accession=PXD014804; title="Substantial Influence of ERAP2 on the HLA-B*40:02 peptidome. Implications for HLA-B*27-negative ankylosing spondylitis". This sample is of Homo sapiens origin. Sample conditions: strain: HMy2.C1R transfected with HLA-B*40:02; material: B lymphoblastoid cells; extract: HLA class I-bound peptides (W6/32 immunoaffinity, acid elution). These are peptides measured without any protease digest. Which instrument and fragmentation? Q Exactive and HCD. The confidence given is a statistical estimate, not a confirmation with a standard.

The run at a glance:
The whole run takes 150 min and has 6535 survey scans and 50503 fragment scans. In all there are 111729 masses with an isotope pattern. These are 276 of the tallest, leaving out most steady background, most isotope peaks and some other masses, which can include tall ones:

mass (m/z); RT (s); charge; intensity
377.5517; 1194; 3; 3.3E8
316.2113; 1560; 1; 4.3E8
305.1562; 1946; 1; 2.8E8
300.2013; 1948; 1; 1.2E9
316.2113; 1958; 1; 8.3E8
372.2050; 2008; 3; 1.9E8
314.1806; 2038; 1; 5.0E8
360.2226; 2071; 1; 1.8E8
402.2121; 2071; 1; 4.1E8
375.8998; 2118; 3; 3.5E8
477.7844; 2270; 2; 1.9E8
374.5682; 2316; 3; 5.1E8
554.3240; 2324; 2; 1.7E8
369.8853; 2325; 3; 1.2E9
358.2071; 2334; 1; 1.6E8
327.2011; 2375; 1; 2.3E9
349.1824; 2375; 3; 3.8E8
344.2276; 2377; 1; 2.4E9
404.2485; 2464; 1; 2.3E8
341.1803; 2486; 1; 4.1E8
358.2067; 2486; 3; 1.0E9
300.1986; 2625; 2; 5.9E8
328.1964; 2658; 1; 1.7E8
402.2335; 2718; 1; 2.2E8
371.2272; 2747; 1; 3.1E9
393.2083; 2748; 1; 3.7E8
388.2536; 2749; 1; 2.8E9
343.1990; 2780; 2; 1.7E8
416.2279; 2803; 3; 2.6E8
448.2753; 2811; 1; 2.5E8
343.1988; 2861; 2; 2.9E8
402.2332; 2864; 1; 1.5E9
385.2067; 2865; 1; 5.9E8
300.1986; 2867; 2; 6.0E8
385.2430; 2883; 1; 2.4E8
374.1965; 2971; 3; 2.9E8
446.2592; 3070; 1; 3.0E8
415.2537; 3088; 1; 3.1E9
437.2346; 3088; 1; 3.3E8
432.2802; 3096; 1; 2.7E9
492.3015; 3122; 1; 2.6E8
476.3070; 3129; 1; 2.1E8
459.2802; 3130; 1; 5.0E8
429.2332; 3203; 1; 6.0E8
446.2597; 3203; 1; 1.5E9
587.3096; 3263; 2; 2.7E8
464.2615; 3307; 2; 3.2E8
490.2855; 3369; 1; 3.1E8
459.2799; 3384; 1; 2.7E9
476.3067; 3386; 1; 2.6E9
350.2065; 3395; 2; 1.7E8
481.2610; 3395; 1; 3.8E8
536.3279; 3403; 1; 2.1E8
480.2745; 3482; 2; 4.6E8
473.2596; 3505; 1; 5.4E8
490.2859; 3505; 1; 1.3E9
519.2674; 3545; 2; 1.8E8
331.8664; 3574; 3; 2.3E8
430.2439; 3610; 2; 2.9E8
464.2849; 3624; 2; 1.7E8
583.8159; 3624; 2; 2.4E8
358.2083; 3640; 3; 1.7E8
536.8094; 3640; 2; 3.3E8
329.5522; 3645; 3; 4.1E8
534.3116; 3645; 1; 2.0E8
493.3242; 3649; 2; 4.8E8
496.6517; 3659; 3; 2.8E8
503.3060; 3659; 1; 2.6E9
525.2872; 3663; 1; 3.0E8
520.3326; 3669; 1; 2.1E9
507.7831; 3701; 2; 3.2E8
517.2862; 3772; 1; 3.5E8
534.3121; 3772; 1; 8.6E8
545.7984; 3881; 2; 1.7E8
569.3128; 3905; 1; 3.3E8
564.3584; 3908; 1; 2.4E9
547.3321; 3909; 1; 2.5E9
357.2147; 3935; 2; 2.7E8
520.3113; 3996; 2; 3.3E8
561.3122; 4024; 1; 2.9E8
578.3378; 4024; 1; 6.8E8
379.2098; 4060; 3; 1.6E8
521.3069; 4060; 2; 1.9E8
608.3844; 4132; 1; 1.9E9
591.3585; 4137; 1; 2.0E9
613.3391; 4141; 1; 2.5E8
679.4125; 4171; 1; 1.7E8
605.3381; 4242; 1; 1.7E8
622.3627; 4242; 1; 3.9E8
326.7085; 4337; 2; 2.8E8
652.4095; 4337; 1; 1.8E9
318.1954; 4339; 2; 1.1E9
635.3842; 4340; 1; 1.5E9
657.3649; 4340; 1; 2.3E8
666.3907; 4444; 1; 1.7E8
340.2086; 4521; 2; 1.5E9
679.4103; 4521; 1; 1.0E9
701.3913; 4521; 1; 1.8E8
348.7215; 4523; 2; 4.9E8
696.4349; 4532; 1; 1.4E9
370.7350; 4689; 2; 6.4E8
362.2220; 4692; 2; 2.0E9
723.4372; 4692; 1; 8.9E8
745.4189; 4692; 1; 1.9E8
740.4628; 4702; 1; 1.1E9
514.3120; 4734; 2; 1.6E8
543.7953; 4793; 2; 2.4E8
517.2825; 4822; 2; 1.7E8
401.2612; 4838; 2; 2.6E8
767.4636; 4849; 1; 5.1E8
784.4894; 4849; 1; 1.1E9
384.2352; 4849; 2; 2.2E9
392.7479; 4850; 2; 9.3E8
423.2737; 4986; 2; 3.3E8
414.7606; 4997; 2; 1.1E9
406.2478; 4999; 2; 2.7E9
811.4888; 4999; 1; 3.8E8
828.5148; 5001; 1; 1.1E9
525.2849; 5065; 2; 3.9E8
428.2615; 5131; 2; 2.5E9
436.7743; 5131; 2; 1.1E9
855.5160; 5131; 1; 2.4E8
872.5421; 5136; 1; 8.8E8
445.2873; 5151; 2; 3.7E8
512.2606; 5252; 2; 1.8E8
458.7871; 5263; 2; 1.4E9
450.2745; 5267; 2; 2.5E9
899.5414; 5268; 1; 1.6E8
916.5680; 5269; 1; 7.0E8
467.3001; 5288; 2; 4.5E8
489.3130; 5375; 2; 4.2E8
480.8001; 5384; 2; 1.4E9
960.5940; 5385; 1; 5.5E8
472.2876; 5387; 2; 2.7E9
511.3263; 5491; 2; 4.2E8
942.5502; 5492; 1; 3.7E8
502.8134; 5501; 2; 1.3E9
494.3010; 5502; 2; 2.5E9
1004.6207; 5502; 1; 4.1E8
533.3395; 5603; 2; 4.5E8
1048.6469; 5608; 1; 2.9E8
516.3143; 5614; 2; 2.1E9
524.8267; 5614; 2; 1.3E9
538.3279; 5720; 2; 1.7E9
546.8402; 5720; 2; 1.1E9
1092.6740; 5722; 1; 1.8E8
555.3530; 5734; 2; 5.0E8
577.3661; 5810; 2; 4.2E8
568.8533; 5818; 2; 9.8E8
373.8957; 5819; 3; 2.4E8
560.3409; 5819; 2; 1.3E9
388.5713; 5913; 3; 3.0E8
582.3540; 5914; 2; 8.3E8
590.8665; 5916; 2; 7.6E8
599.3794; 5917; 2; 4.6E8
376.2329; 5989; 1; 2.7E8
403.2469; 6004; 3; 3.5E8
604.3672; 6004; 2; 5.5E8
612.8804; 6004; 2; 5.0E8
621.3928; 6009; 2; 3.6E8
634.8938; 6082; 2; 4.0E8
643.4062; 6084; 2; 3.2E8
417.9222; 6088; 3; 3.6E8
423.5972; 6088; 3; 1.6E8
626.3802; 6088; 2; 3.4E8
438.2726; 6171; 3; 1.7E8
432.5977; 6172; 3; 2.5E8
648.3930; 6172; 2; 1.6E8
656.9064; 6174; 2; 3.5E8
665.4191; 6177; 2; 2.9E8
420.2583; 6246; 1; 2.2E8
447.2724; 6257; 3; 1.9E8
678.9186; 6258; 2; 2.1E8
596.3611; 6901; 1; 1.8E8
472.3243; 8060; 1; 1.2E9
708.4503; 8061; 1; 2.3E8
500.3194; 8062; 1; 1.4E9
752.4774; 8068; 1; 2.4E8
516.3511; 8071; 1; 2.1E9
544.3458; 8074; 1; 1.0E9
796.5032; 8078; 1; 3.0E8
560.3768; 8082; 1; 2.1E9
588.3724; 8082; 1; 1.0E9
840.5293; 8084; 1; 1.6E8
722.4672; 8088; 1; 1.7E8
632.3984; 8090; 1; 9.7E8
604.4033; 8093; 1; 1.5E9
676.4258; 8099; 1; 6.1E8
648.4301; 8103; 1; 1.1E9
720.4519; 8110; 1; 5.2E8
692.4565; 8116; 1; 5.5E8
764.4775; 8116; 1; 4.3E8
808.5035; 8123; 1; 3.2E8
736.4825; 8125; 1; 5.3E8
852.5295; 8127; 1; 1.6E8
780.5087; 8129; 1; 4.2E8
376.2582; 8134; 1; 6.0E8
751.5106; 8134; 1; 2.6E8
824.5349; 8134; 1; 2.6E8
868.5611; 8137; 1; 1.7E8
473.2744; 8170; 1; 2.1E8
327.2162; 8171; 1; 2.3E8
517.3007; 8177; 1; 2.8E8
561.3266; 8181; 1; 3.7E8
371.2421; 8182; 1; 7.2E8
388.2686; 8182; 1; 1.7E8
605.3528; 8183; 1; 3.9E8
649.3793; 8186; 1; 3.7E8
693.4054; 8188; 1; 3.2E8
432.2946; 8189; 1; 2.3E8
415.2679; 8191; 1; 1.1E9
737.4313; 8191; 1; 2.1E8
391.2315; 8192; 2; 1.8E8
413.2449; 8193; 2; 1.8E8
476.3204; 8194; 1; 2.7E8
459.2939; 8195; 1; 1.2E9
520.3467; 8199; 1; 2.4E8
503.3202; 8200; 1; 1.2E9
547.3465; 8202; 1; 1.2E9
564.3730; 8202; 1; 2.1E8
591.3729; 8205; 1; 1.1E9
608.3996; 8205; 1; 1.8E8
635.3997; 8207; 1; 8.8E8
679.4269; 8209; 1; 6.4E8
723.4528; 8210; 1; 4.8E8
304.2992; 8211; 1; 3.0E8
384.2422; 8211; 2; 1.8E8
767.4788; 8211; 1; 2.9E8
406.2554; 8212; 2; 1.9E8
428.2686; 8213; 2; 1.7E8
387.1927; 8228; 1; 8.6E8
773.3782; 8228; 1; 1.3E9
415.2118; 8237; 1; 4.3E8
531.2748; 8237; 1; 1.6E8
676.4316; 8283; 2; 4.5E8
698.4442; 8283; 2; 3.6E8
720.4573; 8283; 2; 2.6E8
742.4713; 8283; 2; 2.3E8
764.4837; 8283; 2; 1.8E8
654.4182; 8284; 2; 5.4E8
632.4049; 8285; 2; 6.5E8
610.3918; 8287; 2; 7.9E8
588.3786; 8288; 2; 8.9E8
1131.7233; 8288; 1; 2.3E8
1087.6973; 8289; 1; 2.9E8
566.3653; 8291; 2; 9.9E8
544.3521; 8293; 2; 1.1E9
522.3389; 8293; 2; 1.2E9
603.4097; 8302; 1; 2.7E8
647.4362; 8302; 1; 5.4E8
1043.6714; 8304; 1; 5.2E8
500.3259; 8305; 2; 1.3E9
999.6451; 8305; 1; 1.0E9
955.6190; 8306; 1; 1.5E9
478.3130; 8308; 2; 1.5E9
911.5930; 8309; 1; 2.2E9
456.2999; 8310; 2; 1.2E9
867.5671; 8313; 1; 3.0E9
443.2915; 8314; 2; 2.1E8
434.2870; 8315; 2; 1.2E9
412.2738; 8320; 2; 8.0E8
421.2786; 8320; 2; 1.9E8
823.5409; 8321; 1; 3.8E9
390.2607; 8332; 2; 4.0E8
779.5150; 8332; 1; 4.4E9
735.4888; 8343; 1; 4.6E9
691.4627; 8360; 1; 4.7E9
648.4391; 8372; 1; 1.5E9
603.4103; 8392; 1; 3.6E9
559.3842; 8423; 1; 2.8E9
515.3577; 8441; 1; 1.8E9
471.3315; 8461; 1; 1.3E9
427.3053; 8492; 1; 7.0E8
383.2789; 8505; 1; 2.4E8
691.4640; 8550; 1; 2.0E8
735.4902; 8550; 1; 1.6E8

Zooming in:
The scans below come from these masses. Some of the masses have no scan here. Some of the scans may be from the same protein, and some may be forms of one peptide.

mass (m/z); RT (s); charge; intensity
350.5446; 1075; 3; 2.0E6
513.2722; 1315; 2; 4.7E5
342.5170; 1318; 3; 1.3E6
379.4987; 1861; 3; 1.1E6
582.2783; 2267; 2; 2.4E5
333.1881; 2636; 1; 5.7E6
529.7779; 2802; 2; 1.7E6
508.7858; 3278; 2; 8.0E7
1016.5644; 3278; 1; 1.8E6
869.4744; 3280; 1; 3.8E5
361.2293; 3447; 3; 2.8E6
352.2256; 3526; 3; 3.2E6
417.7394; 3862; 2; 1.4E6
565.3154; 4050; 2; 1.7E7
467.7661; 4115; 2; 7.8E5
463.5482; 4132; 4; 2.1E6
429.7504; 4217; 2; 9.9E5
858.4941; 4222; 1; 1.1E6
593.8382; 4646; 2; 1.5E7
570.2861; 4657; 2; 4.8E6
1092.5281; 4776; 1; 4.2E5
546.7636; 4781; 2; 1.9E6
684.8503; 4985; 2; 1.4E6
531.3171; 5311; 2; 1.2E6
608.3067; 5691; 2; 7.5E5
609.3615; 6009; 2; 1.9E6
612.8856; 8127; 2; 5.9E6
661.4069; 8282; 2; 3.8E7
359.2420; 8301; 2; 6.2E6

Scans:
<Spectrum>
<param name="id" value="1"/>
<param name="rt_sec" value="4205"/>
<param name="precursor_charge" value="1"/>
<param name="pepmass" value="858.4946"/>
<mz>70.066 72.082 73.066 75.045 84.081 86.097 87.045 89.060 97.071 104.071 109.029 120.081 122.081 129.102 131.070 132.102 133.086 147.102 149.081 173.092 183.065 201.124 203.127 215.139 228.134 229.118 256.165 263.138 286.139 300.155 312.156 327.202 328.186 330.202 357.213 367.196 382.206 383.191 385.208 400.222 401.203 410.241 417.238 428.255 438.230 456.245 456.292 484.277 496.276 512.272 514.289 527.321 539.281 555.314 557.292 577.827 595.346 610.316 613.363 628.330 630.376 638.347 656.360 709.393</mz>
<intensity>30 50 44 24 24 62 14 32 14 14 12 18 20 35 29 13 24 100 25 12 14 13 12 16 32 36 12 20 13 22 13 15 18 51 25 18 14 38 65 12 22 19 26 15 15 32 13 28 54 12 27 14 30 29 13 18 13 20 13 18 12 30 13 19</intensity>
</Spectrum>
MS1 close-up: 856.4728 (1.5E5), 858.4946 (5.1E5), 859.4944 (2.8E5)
Putative peptide: VEVGVATAL
Certainty: 0.99
Ion assignments: 72.082 is V immonium, 86.097 is L/I immonium, 132.102 is y1, 201.124 is a2, 228.134 is int. GVA, 229.118 is b2, 256.165 is int. VGV, 286.139 is int. EVG, 327.202 is int. VGVA, 328.186 is b3, 357.213 is y4-H2O, 367.196 is b4-H2O, 385.208 is b4, 484.277 is b5, 527.321 is a6, 555.314 is b6, 630.376 is y7, 638.347 is b7-H2O, 656.360 is b7, 709.393 is b8-H2O

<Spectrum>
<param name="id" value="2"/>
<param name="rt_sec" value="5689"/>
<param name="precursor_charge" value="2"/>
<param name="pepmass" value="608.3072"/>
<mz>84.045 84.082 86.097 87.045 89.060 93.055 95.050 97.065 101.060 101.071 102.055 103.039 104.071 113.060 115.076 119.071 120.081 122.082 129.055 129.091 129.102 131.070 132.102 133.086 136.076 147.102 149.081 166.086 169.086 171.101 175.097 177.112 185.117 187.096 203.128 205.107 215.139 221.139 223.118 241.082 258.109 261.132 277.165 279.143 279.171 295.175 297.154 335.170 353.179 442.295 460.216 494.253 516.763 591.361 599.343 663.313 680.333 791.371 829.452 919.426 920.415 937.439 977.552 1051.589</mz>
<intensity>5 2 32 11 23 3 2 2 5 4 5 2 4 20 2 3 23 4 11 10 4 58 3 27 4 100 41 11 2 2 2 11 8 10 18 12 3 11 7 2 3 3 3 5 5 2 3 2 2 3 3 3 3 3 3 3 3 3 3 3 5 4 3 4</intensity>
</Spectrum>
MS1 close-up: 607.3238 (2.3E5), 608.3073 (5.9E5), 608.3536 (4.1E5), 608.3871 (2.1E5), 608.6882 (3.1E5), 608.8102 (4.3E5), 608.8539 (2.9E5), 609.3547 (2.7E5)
Putative peptide: QEKFFQELF
Certainty: 0.75
Next best: anything else [0.25]
Ion assignments: 84.045 is E-H2O immonium, 84.082 is K-NH3 immonium, 86.097 is L/I immonium, 101.071 is a1, 102.055 is E immonium, 120.081 is F immonium, 166.086 is y1, 241.082 is b2-NH3, 258.109 is b2, 279.171 is y2, 460.216 is b7-H2O^2+, 516.763 is b8-H2O^2+, 663.313 is b5-NH3, 680.333 is b5, 791.371 is b6-NH3, 919.426 is b7-H2O, 920.415 is b7-NH3, 937.439 is b7

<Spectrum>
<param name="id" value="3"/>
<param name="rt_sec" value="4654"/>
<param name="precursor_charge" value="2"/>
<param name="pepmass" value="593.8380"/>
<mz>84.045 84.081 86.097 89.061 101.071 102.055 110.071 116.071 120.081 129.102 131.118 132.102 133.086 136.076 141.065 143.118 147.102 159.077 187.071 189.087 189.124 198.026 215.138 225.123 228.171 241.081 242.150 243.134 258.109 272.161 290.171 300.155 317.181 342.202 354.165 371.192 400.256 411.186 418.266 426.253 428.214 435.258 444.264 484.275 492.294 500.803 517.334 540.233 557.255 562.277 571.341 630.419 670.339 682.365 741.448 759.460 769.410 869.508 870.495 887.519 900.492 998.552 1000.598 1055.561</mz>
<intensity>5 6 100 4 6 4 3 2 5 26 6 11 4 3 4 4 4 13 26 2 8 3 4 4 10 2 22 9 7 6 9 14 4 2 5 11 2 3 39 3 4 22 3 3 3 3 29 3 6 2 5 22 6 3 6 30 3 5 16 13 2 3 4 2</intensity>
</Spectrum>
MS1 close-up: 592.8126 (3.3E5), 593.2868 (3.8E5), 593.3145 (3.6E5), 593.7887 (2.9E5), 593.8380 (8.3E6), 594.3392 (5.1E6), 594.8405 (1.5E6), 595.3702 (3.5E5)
Putative peptide: GEIQEIVKTGL
Certainty: 0.99
Ion assignments: 84.045 is E-H2O immonium, 84.081 is K-NH3 immonium, 86.097 is L/I immonium, 101.071 is Q immonium, 102.055 is E immonium, 132.102 is y1, 159.077 is a2, 187.071 is b2, 189.124 is y2, 215.138 is int. EI-CO, 225.123 is int. EI-H2O, 228.171 is int. VK, 242.150 is int. IQ, 243.134 is int. EI, 258.109 is int. QE, 272.161 is a3, 290.171 is y3, 300.155 is b3, 342.202 is int. EIV, 371.192 is int. EIQ, 400.256 is y4-H2O, 411.186 is b4-NH3, 418.266 is y4, 428.214 is b4, 435.258 is y8-H2O^2+, 444.264 is y8^2+, 484.275 is int. IQEI, 492.294 is y9-NH3^2+, 500.803 is y9^2+, 517.334 is y5, 540.233 is b5-NH3, 557.255 is b5, 630.419 is y6, 670.339 is b6, 741.448 is y7-H2O, 759.460 is y7, 769.410 is b7, 869.508 is y8-H2O, 870.495 is y8-NH3, 887.519 is y8, 998.552 is b9, 1000.598 is y9

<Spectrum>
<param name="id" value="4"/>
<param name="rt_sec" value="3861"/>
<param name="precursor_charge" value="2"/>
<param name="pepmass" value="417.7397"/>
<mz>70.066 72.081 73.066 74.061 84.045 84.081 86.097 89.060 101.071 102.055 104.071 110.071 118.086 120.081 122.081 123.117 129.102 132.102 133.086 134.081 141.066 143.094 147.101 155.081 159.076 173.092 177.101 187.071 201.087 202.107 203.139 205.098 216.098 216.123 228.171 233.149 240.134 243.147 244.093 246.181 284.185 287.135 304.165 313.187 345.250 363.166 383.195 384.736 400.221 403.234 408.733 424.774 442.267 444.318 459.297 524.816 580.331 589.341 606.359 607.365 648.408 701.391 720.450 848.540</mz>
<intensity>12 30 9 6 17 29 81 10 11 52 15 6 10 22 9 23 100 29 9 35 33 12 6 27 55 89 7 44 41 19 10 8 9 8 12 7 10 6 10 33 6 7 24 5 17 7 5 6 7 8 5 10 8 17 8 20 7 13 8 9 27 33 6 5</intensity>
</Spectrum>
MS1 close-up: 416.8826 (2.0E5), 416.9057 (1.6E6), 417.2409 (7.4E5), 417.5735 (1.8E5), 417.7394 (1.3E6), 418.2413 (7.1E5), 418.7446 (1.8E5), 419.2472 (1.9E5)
Putative peptide: GEGFVVKV
Certainty: 0.99
Ion assignments: 72.081 is V immonium, 84.045 is E-H2O immonium, 84.081 is K-NH3 immonium, 102.055 is E immonium, 118.086 is y1, 120.081 is F immonium, 159.076 is a2, 187.071 is b2, 216.098 is a3, 228.171 is y2-H2O, 244.093 is b3, 246.181 is y2, 304.165 is int. GFV, 345.250 is y3, 403.234 is int. GFVV, 408.733 is prec-H2O^2+, 444.318 is y4, 648.408 is y6

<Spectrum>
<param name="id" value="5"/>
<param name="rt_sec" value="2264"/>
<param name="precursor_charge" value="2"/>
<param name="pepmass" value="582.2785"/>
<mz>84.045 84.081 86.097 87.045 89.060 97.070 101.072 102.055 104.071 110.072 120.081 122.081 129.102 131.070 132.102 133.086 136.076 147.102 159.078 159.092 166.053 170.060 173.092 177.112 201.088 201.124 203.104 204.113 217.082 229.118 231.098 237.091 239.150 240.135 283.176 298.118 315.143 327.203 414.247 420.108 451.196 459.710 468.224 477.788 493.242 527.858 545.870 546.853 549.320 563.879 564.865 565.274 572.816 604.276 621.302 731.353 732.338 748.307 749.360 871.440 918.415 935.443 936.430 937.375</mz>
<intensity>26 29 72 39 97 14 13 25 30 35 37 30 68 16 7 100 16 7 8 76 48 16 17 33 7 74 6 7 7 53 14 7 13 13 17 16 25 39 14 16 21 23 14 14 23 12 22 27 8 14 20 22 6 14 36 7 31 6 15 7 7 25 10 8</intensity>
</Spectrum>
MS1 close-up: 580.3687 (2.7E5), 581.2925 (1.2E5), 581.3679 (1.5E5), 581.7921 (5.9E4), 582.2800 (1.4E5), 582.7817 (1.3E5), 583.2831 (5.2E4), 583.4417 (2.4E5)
Putative peptide: VEWQQKAQM(ox)
Certainty: 0.99
Ion assignments: 84.045 is E-H2O immonium, 84.081 is K-NH3 immonium, 101.072 is Q immonium, 102.055 is E immonium, 159.092 is W immonium, 166.053 is y1, 201.124 is a2, 229.118 is b2, 459.710 is y7-NH3^2+, 468.224 is y7^2+, 493.242 is y4, 604.276 is y5-NH3, 621.302 is y5, 732.338 is y6-NH3, 749.360 is y6, 871.440 is y7-CH4SO, 918.415 is y7-NH3, 935.443 is y7

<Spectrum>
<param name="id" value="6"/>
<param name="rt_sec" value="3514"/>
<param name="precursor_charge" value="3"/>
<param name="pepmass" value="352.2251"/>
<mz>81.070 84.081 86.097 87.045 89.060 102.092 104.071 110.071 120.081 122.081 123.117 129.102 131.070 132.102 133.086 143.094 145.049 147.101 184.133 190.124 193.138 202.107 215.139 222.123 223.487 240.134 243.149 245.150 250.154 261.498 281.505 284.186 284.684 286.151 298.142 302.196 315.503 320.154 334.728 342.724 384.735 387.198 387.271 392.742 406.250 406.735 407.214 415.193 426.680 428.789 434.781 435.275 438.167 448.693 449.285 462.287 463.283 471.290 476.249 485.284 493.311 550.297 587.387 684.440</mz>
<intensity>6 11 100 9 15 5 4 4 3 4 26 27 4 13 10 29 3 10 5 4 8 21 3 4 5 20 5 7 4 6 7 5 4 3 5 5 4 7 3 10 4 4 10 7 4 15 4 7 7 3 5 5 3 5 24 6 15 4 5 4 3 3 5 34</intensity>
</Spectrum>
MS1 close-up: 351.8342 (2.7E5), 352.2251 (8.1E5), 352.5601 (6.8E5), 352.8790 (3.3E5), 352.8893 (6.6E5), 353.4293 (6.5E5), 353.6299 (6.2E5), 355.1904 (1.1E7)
Putative peptide: ISGLPVTRVI
Certainty: 0.50
Next best: LEKPSIVRL [0.35]; anything else [0.15]
Another sequence also explains some of the peaks.
Ion assignments under the best match: 86.097 is L/I immonium, 132.102 is y1, 240.134 is b3-H2O, 342.724 is y6^2+, 387.271 is y3, 462.287 is b9^2+, 471.290 is y9^2+, 587.387 is y5, 684.440 is y6

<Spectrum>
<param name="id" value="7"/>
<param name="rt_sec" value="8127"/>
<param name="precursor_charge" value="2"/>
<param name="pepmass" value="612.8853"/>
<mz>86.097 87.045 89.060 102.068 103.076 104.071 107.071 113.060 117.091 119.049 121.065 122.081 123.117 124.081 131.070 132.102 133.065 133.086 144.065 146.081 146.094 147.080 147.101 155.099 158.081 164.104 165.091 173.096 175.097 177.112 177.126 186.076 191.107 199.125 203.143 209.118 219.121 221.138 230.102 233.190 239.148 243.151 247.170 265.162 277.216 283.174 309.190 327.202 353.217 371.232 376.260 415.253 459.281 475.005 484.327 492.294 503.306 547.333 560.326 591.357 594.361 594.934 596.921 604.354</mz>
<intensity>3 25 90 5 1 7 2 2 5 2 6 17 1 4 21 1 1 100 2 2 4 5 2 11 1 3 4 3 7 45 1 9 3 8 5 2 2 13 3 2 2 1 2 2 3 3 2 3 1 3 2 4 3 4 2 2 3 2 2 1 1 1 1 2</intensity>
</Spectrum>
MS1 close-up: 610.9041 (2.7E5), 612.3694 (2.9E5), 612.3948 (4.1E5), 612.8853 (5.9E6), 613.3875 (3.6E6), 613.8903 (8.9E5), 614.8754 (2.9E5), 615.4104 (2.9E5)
Putative peptide: none found

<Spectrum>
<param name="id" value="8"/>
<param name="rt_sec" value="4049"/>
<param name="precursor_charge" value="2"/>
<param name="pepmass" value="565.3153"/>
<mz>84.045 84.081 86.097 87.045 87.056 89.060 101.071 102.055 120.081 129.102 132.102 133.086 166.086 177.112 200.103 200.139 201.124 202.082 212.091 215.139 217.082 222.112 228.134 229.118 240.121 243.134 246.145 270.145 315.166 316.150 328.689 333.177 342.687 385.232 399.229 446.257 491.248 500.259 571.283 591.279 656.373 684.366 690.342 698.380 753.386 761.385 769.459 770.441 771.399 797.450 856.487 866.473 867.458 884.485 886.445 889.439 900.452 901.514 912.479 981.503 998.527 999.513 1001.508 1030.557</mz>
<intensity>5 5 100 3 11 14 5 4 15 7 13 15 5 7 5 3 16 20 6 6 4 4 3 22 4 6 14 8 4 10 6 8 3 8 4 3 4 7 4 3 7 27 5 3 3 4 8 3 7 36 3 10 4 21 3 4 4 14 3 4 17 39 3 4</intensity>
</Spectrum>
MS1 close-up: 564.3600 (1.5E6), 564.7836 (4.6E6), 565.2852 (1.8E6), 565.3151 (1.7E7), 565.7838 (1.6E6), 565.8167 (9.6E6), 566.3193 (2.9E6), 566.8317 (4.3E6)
Putative peptide: VEGREIISNL
Certainty: 0.99
Ion assignments: 84.045 is E-H2O immonium, 86.097 is L/I immonium, 87.056 is N immonium, 102.055 is E immonium, 132.102 is y1, 201.124 is a2, 202.082 is int. SN, 215.139 is int. EI-CO, 228.134 is y2-H2O, 229.118 is b2, 243.134 is int. EI, 246.145 is y2, 315.166 is y3-H2O, 316.150 is y3-NH3, 333.177 is y3, 342.687 is b6^2+, 399.229 is b7^2+, 446.257 is y4, 491.248 is b9-NH3^2+, 571.283 is b5, 656.373 is a6, 684.366 is b6, 769.459 is a7, 797.450 is b7, 856.487 is a8, 866.473 is b8-H2O, 867.458 is b8-NH3, 884.485 is b8, 901.514 is y8, 981.503 is b9-NH3, 998.527 is b9, 1030.557 is y9

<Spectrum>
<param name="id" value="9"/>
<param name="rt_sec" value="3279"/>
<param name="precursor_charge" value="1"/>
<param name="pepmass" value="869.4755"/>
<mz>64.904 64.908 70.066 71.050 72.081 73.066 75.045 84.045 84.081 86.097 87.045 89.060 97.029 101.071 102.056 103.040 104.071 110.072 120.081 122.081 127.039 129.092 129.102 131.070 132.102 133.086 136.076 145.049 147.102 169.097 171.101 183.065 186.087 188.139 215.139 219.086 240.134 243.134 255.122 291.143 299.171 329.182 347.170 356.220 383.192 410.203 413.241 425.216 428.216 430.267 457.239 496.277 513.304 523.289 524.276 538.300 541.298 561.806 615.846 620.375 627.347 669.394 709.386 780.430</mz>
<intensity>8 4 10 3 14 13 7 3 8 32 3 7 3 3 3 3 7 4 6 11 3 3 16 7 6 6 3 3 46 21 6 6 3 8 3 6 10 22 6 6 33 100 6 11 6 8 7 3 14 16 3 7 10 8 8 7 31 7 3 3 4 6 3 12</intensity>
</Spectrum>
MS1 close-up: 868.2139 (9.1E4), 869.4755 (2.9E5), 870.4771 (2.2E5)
Putative peptide: LELGQPAAA
Certainty: 0.99
Ion assignments: 70.066 is P immonium, 84.045 is E-H2O immonium, 86.097 is L/I immonium, 101.071 is Q immonium, 102.056 is E immonium, 215.139 is a2, 240.134 is int. PAA, 243.134 is b2, 299.171 is int. LGQ, 329.182 is y4, 356.220 is b3, 413.241 is b4, 428.216 is int. ELGQ, 457.239 is y5, 513.304 is a5, 523.289 is b5-H2O, 524.276 is b5-NH3, 541.298 is b5, 627.347 is y7, 709.386 is b7, 780.430 is b8

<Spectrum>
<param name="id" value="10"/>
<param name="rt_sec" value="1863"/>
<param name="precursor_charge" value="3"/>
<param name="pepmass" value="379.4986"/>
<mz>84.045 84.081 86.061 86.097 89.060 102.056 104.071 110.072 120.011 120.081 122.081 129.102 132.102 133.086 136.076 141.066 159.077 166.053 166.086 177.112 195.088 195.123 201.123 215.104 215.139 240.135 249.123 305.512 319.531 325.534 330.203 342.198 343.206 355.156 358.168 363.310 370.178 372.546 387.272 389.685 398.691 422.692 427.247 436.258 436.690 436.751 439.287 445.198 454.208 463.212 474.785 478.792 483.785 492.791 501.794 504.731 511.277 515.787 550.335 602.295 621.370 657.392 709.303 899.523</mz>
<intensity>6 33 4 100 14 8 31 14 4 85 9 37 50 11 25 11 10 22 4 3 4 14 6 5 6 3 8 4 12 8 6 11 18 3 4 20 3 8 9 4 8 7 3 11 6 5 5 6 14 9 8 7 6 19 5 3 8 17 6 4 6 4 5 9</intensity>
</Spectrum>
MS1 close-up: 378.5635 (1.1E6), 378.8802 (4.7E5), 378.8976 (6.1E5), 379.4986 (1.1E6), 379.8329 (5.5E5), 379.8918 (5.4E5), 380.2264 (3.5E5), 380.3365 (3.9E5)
Putative peptide: FEGHTHYVM(ox)
Certainty: 0.80
Next best: anything else [0.20]
Ion assignments: 84.045 is E-H2O immonium, 102.056 is E immonium, 110.072 is H immonium, 120.081 is F immonium, 136.076 is Y immonium, 166.053 is y1, 201.123 is y2-CH4SO, 249.123 is a2, 355.156 is b6^2+, 358.168 is prec-CH4SO^3+, 436.690 is b7^2+, 602.295 is y5-CH4SO, 709.303 is b6

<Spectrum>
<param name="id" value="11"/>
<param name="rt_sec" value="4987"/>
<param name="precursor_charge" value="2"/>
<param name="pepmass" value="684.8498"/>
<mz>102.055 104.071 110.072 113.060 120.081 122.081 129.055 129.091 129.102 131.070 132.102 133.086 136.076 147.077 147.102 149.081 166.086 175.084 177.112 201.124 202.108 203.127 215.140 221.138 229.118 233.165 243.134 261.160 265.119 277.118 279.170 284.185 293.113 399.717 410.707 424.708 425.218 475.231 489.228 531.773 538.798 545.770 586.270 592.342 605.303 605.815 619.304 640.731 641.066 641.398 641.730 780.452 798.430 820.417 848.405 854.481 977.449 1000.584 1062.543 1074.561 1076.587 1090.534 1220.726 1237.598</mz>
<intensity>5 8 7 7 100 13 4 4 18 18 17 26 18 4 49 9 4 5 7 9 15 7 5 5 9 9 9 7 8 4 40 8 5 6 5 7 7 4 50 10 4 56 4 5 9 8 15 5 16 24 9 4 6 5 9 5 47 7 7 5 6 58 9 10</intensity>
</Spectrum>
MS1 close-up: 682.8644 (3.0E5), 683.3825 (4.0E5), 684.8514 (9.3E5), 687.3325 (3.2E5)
Putative peptide: YEHRYVELFL
Certainty: 0.99
Ion assignments: 102.055 is E immonium, 110.072 is H immonium, 120.081 is F immonium, 132.102 is y1, 136.076 is Y immonium, 201.124 is int. VE-CO, 215.140 is int. EL-CO, 229.118 is int. VE, 243.134 is int. EL, 261.160 is y2-H2O, 265.119 is a2, 279.170 is y2, 293.113 is b2, 424.708 is b6^2+, 489.228 is b7^2+, 538.798 is y8^2+, 545.770 is b8^2+, 586.270 is b4, 619.304 is b9^2+, 848.405 is b6, 977.449 is b7, 1062.543 is a8, 1076.587 is y8, 1090.534 is b8, 1237.598 is b9

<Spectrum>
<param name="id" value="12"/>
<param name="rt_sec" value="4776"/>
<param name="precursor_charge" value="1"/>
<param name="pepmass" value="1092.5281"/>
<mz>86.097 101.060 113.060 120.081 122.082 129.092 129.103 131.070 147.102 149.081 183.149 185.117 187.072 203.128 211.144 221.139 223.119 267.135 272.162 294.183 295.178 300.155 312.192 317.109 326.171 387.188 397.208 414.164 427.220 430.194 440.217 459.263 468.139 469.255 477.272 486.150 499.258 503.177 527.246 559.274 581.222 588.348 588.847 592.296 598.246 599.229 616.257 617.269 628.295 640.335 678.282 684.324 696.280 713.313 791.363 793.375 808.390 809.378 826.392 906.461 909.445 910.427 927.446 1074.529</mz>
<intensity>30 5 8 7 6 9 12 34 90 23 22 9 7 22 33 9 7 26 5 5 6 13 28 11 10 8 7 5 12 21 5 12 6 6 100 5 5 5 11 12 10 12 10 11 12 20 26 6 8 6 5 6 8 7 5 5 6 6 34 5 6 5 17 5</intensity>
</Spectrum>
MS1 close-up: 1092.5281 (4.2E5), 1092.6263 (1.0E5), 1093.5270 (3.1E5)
Putative peptide: GEISNDPITF
Certainty: 0.90
Ion assignments: 86.097 is L/I immonium, 120.081 is F immonium, 183.149 is int. PI-CO, 187.072 is b2, 211.144 is int. PI, 267.135 is y2, 272.162 is a3, 294.183 is int. PIT-H2O, 300.155 is b3, 312.192 is int. PIT, 317.109 is int. SND, 326.171 is int. DPI, 387.188 is b4, 414.164 is int. SNDP, 427.220 is int. DPIT, 430.194 is int. ISND, 440.217 is int. NDPI, 459.263 is y4-H2O, 477.272 is y4, 592.296 is y5, 598.246 is b6-H2O, 599.229 is b6-NH3, 616.257 is b6, 696.280 is b7-NH3, 713.313 is b7, 793.375 is y7, 808.390 is b8-H2O, 809.378 is b8-NH3, 826.392 is b8, 906.461 is y8, 909.445 is b9-H2O, 910.427 is b9-NH3, 927.446 is b9

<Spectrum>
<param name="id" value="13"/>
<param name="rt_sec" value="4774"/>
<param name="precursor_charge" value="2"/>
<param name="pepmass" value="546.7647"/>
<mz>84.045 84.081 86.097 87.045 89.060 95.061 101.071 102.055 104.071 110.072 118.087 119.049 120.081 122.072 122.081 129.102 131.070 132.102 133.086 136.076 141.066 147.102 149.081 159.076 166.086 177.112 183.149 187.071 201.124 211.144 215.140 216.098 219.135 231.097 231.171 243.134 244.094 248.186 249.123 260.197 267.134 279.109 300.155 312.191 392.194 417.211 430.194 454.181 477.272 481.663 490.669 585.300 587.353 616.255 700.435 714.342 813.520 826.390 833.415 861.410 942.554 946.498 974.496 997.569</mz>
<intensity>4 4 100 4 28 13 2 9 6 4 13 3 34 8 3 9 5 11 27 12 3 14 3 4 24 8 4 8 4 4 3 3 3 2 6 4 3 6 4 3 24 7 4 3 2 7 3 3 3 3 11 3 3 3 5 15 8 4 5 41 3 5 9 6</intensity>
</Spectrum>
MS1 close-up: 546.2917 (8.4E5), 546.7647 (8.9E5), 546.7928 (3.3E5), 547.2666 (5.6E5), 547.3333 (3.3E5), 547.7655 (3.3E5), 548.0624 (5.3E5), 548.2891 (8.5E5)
Same neutral mass as scan 12, in a different charge state and at about the same time. Shared peaks include scan 12's b2, b3, b6, b8, y2 and y4.
Putative peptide: GEISNDPITF
Certainty: 0.99
Ion assignments: 84.045 is E-H2O immonium, 86.097 is L/I immonium, 102.055 is E immonium, 120.081 is F immonium, 159.076 is a2, 166.086 is y1, 187.071 is b2, 249.123 is y2-H2O, 267.134 is y2, 300.155 is b3, 312.191 is int. PIT, 430.194 is int. ISND, 477.272 is y4, 616.255 is b6, 826.390 is b8

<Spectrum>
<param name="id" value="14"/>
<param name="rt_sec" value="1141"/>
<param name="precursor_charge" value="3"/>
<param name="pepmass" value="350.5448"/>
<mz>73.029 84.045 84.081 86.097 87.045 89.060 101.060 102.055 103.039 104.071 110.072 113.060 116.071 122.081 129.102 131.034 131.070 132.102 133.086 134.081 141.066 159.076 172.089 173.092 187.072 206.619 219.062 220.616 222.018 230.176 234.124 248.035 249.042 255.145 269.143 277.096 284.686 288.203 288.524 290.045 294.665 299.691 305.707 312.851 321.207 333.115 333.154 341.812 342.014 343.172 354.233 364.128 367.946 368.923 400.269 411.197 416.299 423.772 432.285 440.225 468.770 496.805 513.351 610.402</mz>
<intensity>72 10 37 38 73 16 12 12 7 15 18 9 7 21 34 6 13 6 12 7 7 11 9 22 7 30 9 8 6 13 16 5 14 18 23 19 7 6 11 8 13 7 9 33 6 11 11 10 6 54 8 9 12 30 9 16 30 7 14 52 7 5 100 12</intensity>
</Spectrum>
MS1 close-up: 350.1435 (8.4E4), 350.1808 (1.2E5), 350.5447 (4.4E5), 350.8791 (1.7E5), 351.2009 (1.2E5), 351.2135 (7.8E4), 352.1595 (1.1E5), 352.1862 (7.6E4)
Putative peptide: GERPPPKRL
Certainty: 0.99
Ion assignments: 84.045 is E-H2O immonium, 84.081 is K-NH3 immonium, 86.097 is L/I immonium, 102.055 is E immonium, 132.102 is y1, 159.076 is a2, 172.089 is b3^2+, 187.072 is b2, 220.616 is b4^2+, 269.143 is b5^2+, 288.203 is y2, 288.524 is y7^3+, 305.707 is y5^2+, 343.172 is b3, 354.233 is y6^2+, 416.299 is y3, 423.772 is y7-NH3^2+, 432.285 is y7^2+, 440.225 is b4, 496.805 is y8^2+, 513.351 is y4, 610.402 is y5

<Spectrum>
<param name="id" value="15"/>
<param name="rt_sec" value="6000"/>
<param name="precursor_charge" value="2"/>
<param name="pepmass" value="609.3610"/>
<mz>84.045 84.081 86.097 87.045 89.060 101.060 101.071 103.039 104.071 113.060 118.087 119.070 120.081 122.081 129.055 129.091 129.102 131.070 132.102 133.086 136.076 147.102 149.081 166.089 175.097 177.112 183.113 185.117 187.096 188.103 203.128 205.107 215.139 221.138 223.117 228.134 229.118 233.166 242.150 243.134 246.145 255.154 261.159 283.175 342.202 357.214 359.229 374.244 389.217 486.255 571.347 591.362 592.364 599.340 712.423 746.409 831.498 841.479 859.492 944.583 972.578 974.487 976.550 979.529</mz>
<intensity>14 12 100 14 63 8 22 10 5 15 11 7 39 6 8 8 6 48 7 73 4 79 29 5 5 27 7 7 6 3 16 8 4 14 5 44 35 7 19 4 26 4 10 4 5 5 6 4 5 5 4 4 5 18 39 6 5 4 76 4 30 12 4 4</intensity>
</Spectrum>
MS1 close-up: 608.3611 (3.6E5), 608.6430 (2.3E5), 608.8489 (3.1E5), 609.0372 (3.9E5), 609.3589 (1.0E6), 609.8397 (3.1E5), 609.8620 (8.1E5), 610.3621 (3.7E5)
Putative peptide: KEVEILFIQV
Certainty: 0.99
Ion assignments: 84.045 is E-H2O immonium, 84.081 is K-NH3 immonium, 86.097 is L/I immonium, 101.071 is Q immonium, 118.087 is y1, 120.081 is F immonium, 228.134 is y2-H2O, 229.118 is y2-NH3, 246.145 is y2, 342.202 is y3-NH3, 357.214 is b3, 359.229 is y3, 374.244 is int. ILF, 389.217 is int. FIQ, 486.255 is b4, 571.347 is a5, 599.340 is b5, 712.423 is b6, 831.498 is a7, 841.479 is b7-H2O, 859.492 is b7, 944.583 is a8, 972.578 is b8

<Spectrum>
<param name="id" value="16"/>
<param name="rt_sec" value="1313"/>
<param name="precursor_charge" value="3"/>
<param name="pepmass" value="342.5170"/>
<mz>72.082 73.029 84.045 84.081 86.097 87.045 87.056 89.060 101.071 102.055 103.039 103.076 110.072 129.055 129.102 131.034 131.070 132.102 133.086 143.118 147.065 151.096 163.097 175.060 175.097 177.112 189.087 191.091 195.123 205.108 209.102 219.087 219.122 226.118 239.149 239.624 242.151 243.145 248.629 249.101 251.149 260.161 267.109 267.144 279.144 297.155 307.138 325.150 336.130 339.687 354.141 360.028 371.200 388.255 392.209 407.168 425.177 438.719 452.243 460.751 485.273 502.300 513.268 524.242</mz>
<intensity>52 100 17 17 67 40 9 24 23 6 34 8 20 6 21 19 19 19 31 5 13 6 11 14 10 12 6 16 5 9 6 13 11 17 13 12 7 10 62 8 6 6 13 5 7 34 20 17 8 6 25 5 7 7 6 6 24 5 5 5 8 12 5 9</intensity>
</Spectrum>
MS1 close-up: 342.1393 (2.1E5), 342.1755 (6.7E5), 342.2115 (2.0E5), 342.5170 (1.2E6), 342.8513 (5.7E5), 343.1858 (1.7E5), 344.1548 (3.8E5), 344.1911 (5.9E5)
Putative peptide: SEHAVNKQL
Certainty: 0.99
Ion assignments: 72.082 is V immonium, 84.045 is E-H2O immonium, 84.081 is K-NH3 immonium, 86.097 is L/I immonium, 87.056 is N immonium, 101.071 is Q immonium, 102.055 is E immonium, 110.072 is H immonium, 132.102 is y1, 189.087 is a2, 242.151 is y2-H2O, 260.161 is y2, 336.130 is b3-H2O, 354.141 is b3, 388.255 is y3, 407.168 is b4-H2O, 425.177 is b4, 438.719 is b8-H2O^2+, 460.751 is y8-H2O^2+, 485.273 is y4-NH3, 502.300 is y4, 524.242 is b5

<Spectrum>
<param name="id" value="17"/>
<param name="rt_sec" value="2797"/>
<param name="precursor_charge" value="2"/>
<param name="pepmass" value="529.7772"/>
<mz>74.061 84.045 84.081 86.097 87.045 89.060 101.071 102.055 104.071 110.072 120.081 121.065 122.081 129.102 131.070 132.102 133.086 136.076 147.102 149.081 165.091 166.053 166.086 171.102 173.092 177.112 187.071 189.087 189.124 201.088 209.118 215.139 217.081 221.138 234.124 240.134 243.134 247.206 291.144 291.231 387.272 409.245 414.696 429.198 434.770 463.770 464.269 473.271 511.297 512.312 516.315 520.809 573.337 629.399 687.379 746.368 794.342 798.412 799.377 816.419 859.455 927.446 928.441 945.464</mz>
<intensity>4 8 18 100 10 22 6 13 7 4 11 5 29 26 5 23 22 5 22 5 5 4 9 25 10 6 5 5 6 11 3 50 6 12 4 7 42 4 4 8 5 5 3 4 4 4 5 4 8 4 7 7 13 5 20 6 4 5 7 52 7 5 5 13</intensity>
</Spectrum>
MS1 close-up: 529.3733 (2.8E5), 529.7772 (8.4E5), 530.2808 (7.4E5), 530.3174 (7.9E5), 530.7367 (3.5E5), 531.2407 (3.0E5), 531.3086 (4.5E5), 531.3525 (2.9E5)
Putative peptide: LEENGERVL
Certainty: 0.99
Ion assignments: 84.045 is E-H2O immonium, 86.097 is L/I immonium, 102.055 is E immonium, 132.102 is y1, 187.071 is int. GE, 215.139 is a2, 243.134 is b2, 387.272 is y3, 414.696 is b7^2+, 516.315 is y4, 573.337 is y5, 687.379 is y6, 798.412 is y7-H2O, 816.419 is y7, 927.446 is b8, 928.441 is y8-NH3, 945.464 is y8

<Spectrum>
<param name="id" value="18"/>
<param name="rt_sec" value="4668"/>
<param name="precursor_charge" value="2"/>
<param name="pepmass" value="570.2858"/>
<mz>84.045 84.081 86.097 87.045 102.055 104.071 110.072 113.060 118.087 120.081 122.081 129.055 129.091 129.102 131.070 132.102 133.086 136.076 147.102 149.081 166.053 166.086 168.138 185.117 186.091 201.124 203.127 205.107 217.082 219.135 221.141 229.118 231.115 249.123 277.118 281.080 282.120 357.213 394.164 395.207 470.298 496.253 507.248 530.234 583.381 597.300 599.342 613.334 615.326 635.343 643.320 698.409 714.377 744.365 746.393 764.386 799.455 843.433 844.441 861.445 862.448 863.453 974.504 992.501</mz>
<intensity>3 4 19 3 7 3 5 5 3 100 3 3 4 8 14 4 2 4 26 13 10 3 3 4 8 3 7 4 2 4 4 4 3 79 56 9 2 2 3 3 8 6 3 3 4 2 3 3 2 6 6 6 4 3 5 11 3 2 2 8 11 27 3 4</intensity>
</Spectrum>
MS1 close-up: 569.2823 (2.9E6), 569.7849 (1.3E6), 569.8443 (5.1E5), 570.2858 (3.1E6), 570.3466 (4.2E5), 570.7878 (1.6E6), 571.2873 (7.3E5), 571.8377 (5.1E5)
Putative peptide: FEVEKILDM(ox)
Certainty: 0.99
Ion assignments: 84.045 is E-H2O immonium, 84.081 is K-NH3 immonium, 86.097 is L/I immonium, 102.055 is E immonium, 120.081 is F immonium, 166.053 is y1, 201.124 is int. EV-CO, 217.082 is y2-CH4SO, 229.118 is int. EV, 249.123 is a2, 277.118 is b2, 281.080 is y2, 357.213 is int. VEK, 394.164 is y3, 470.298 is int. VEKI, 507.248 is y4, 635.343 is y5, 764.386 is y6, 799.455 is y7-CH4SO, 863.453 is y7, 992.501 is y8

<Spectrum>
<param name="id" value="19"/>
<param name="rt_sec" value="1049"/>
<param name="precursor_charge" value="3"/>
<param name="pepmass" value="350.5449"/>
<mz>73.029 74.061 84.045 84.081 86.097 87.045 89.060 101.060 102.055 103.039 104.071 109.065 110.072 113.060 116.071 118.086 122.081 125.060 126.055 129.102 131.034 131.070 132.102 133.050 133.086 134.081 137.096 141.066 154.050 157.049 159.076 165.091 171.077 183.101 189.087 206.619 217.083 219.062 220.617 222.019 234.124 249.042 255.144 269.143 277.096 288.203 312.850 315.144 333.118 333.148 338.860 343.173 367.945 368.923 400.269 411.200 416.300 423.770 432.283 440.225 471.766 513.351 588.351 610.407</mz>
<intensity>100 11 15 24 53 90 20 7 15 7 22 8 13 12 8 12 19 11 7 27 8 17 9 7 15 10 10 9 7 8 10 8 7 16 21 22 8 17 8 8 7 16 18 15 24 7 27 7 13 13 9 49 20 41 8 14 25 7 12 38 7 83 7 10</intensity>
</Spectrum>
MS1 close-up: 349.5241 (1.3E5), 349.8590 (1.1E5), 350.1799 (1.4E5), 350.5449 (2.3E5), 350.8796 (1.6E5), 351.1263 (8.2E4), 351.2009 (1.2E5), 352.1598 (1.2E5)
The same precursor as scan 14, but 2 min earlier. Recurring here: that scan's b4^2+, b5^2+, y1, y2, y3, y4, y5 and y7^2+.
Putative peptide: GERPPPKRL
Certainty: 0.99
Ion assignments: 84.045 is E-H2O immonium, 84.081 is K-NH3 immonium, 86.097 is L/I immonium, 102.055 is E immonium, 132.102 is y1, 159.076 is a2, 220.617 is b4^2+, 269.143 is b5^2+, 288.203 is y2, 343.173 is b3, 416.300 is y3, 423.770 is y7-NH3^2+, 432.283 is y7^2+, 440.225 is b4, 513.351 is y4, 610.407 is y5

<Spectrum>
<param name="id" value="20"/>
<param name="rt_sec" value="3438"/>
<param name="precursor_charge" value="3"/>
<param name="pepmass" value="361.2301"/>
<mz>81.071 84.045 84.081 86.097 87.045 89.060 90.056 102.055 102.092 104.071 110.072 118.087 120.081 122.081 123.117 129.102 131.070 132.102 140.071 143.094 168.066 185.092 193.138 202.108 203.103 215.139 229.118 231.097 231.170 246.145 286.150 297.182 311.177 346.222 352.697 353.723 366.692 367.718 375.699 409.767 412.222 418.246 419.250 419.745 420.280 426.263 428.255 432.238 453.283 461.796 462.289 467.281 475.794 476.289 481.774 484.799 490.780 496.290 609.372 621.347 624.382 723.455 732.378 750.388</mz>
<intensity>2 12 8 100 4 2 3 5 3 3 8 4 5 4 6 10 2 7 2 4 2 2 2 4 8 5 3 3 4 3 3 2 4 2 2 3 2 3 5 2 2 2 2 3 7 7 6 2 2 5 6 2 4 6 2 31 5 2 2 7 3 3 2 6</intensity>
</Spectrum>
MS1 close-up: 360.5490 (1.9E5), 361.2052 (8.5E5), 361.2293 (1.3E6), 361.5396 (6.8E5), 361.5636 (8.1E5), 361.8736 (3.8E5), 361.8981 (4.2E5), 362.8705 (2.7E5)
Putative peptide: LERPIKVNL
Certainty: 0.99
Ion assignments: 84.045 is E-H2O immonium, 84.081 is K-NH3 immonium, 86.097 is L/I immonium, 102.055 is E immonium, 132.102 is y1, 215.139 is a2, 229.118 is y2-NH3, 246.145 is y2, 286.150 is int. ER, 409.767 is b7-H2O^2+, 420.280 is y7^2+, 467.281 is b8-NH3^2+, 475.794 is b8^2+, 476.289 is y8-NH3^2+, 484.799 is y8^2+, 496.290 is b4, 609.372 is b5

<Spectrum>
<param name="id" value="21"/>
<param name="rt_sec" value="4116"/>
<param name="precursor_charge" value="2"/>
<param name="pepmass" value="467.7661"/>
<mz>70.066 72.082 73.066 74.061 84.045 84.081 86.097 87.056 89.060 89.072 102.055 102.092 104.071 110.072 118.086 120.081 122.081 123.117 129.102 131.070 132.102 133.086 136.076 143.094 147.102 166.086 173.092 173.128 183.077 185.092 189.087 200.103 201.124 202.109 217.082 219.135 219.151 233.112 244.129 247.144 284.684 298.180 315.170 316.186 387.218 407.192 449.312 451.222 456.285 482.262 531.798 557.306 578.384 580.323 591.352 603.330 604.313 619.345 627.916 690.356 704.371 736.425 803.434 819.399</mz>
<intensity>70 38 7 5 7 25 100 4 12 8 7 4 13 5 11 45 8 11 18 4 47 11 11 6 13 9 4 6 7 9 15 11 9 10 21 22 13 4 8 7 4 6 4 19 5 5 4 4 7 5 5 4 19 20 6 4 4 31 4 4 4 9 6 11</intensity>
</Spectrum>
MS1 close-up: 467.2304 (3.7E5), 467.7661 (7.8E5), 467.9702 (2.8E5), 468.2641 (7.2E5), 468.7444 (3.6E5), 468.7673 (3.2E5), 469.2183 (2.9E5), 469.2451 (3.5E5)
Putative peptide: KDVLYPSL
Certainty: 0.95
Ion assignments: 70.066 is P immonium, 72.082 is V immonium, 84.081 is K-NH3 immonium, 86.097 is L/I immonium, 132.102 is y1, 136.076 is Y immonium, 185.092 is int. PS, 201.124 is y2-H2O, 219.135 is y2, 244.129 is b2, 298.180 is y3-H2O, 316.186 is y3, 456.285 is b4, 591.352 is a5, 619.345 is b5, 803.434 is b7

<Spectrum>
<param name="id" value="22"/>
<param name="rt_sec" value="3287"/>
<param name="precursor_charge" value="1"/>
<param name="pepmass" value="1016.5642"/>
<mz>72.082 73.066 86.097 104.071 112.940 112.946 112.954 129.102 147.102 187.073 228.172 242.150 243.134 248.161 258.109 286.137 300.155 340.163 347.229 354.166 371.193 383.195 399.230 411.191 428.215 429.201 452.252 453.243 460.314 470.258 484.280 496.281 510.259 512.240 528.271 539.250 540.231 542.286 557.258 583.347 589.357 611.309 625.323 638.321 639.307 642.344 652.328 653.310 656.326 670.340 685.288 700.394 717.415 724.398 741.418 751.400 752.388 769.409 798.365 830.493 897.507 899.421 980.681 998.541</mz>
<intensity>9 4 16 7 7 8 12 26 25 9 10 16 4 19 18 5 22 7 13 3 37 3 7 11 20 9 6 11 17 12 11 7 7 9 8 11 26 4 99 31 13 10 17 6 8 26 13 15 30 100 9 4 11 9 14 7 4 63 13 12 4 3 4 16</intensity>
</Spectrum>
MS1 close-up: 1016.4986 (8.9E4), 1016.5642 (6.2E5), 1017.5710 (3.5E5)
Relative to scan 3, the neutral mass is about 170.10 Da lighter. The peaks in common include that scan's b2, b3, b4, b5, b6 and b7. Moved by the same mass: scan 3's y4 to 248.161 (y2 here), y5 to 347.229 (y3 here), y6 to 460.314 (y4 here), y7 to 589.357 (y5 here), y8 to 717.415 (y6 here).
Putative peptide: GEIQEIVKT
Certainty: 0.99
Ion assignments: 72.082 is V immonium, 86.097 is L/I immonium, 187.073 is b2, 228.172 is int. VK, 242.150 is int. IQ, 243.134 is int. EI, 248.161 is y2, 258.109 is int. QE, 300.155 is b3, 347.229 is y3, 371.193 is int. EIQ, 411.191 is b4-NH3, 428.215 is b4, 460.314 is y4, 470.258 is int. QEIV, 484.280 is int. IQEI, 539.250 is b5-H2O, 540.231 is b5-NH3, 557.258 is b5, 589.357 is y5, 642.344 is a6, 652.328 is b6-H2O, 653.310 is b6-NH3, 670.340 is b6, 700.394 is y6-NH3, 717.415 is y6, 741.418 is a7, 751.400 is b7-H2O, 752.388 is b7-NH3, 769.409 is b7, 830.493 is y7, 897.507 is b8

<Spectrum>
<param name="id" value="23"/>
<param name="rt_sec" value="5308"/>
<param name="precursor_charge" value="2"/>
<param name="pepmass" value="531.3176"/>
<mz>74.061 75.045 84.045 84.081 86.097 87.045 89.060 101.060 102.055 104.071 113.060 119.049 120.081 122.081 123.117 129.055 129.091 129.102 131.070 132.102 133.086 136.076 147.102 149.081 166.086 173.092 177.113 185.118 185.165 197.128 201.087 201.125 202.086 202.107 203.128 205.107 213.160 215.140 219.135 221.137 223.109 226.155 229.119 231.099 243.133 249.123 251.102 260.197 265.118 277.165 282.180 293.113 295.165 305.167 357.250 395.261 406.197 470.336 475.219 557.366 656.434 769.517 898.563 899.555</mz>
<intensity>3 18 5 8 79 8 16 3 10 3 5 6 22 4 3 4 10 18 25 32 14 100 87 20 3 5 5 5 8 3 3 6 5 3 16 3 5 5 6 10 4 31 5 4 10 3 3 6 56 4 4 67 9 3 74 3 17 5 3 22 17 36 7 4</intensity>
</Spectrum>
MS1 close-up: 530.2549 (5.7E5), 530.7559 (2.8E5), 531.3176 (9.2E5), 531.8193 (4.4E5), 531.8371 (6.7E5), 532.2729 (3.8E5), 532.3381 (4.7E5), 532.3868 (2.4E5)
Putative peptide: YELVSIPKL
Certainty: 0.99
Ion assignments: 84.045 is E-H2O immonium, 84.081 is K-NH3 immonium, 86.097 is L/I immonium, 102.055 is E immonium, 132.102 is y1, 136.076 is Y immonium, 185.165 is int. LV-CO, 201.125 is int. SI, 213.160 is int. LV, 215.140 is int. EL-CO, 226.155 is int. PK, 243.133 is int. EL, 260.197 is y2, 265.118 is a2, 293.113 is b2, 357.250 is y3, 406.197 is b3, 470.336 is y4, 557.366 is y5, 656.434 is y6, 769.517 is y7, 898.563 is y8

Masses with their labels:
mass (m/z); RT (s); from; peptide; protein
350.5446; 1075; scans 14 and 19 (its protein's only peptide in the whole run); GERPPPKRL; RBPJ (rests on one peptide)
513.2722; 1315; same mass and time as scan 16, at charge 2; SEHAVNKQL; CIAO2B
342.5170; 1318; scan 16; SEHAVNKQL; CIAO2B
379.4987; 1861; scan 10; FEGHTHYVM(ox) (uncertain); COPB2, if the peptide is right
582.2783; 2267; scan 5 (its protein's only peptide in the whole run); VEWQQKAQM(ox); MSN (rests on one peptide)
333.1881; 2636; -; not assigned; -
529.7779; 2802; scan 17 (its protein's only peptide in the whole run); LEENGERVL; NUDCD3 (rests on one peptide)
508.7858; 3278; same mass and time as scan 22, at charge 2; GEIQEIVKT; COPB2
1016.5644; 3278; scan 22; GEIQEIVKT; COPB2
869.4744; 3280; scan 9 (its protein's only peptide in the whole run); LELGQPAAA; F8A1 (rests on one peptide)
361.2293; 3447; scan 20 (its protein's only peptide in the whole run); LERPIKVNL; SLC7A5 (rests on one peptide)
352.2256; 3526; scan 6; ISGLPVTRVI (uncertain); -
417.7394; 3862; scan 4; GEGFVVKV; HNRNPH1
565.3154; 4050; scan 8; VEGREIISNL; SF3B1
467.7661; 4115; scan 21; KDVLYPSL; PEX19
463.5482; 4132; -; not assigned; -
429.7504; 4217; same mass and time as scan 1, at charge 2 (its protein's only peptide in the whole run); VEVGVATAL; PLAAT4 (rests on one peptide)
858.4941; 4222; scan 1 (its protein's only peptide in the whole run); VEVGVATAL; PLAAT4 (rests on one peptide)
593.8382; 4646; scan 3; GEIQEIVKTGL; COPB2
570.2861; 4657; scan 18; FEVEKILDM(ox); MPHOSPH8
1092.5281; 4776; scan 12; GEISNDPITF; SGCE
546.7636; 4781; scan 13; GEISNDPITF; SGCE
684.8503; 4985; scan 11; YEHRYVELFL; HNRNPH1
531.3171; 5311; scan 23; YELVSIPKL; PSME4
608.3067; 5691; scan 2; QEKFFQELF (uncertain); PEX19, if the peptide is right
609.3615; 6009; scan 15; KEVEILFIQV; ETNK1
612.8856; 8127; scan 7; not assigned; -
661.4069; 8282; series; likely a PEG-type polymer or detergent, one of a series 44.026 Da apart in neutral mass; -
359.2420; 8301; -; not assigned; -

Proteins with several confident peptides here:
- Scans 3 and 22: 2 peptides of Coatomer subunit beta' (COPB2, P35606). These scans cover residues 518-528 of its 906 residues. Scan 10 may belong here too.
- Scans 4 and 11: 2 peptides of Heterogeneous nuclear ribonucleoprotein H (HNRNPH1, P31943). These scans cover residues 8-15 and 372-381 of its 449 residues.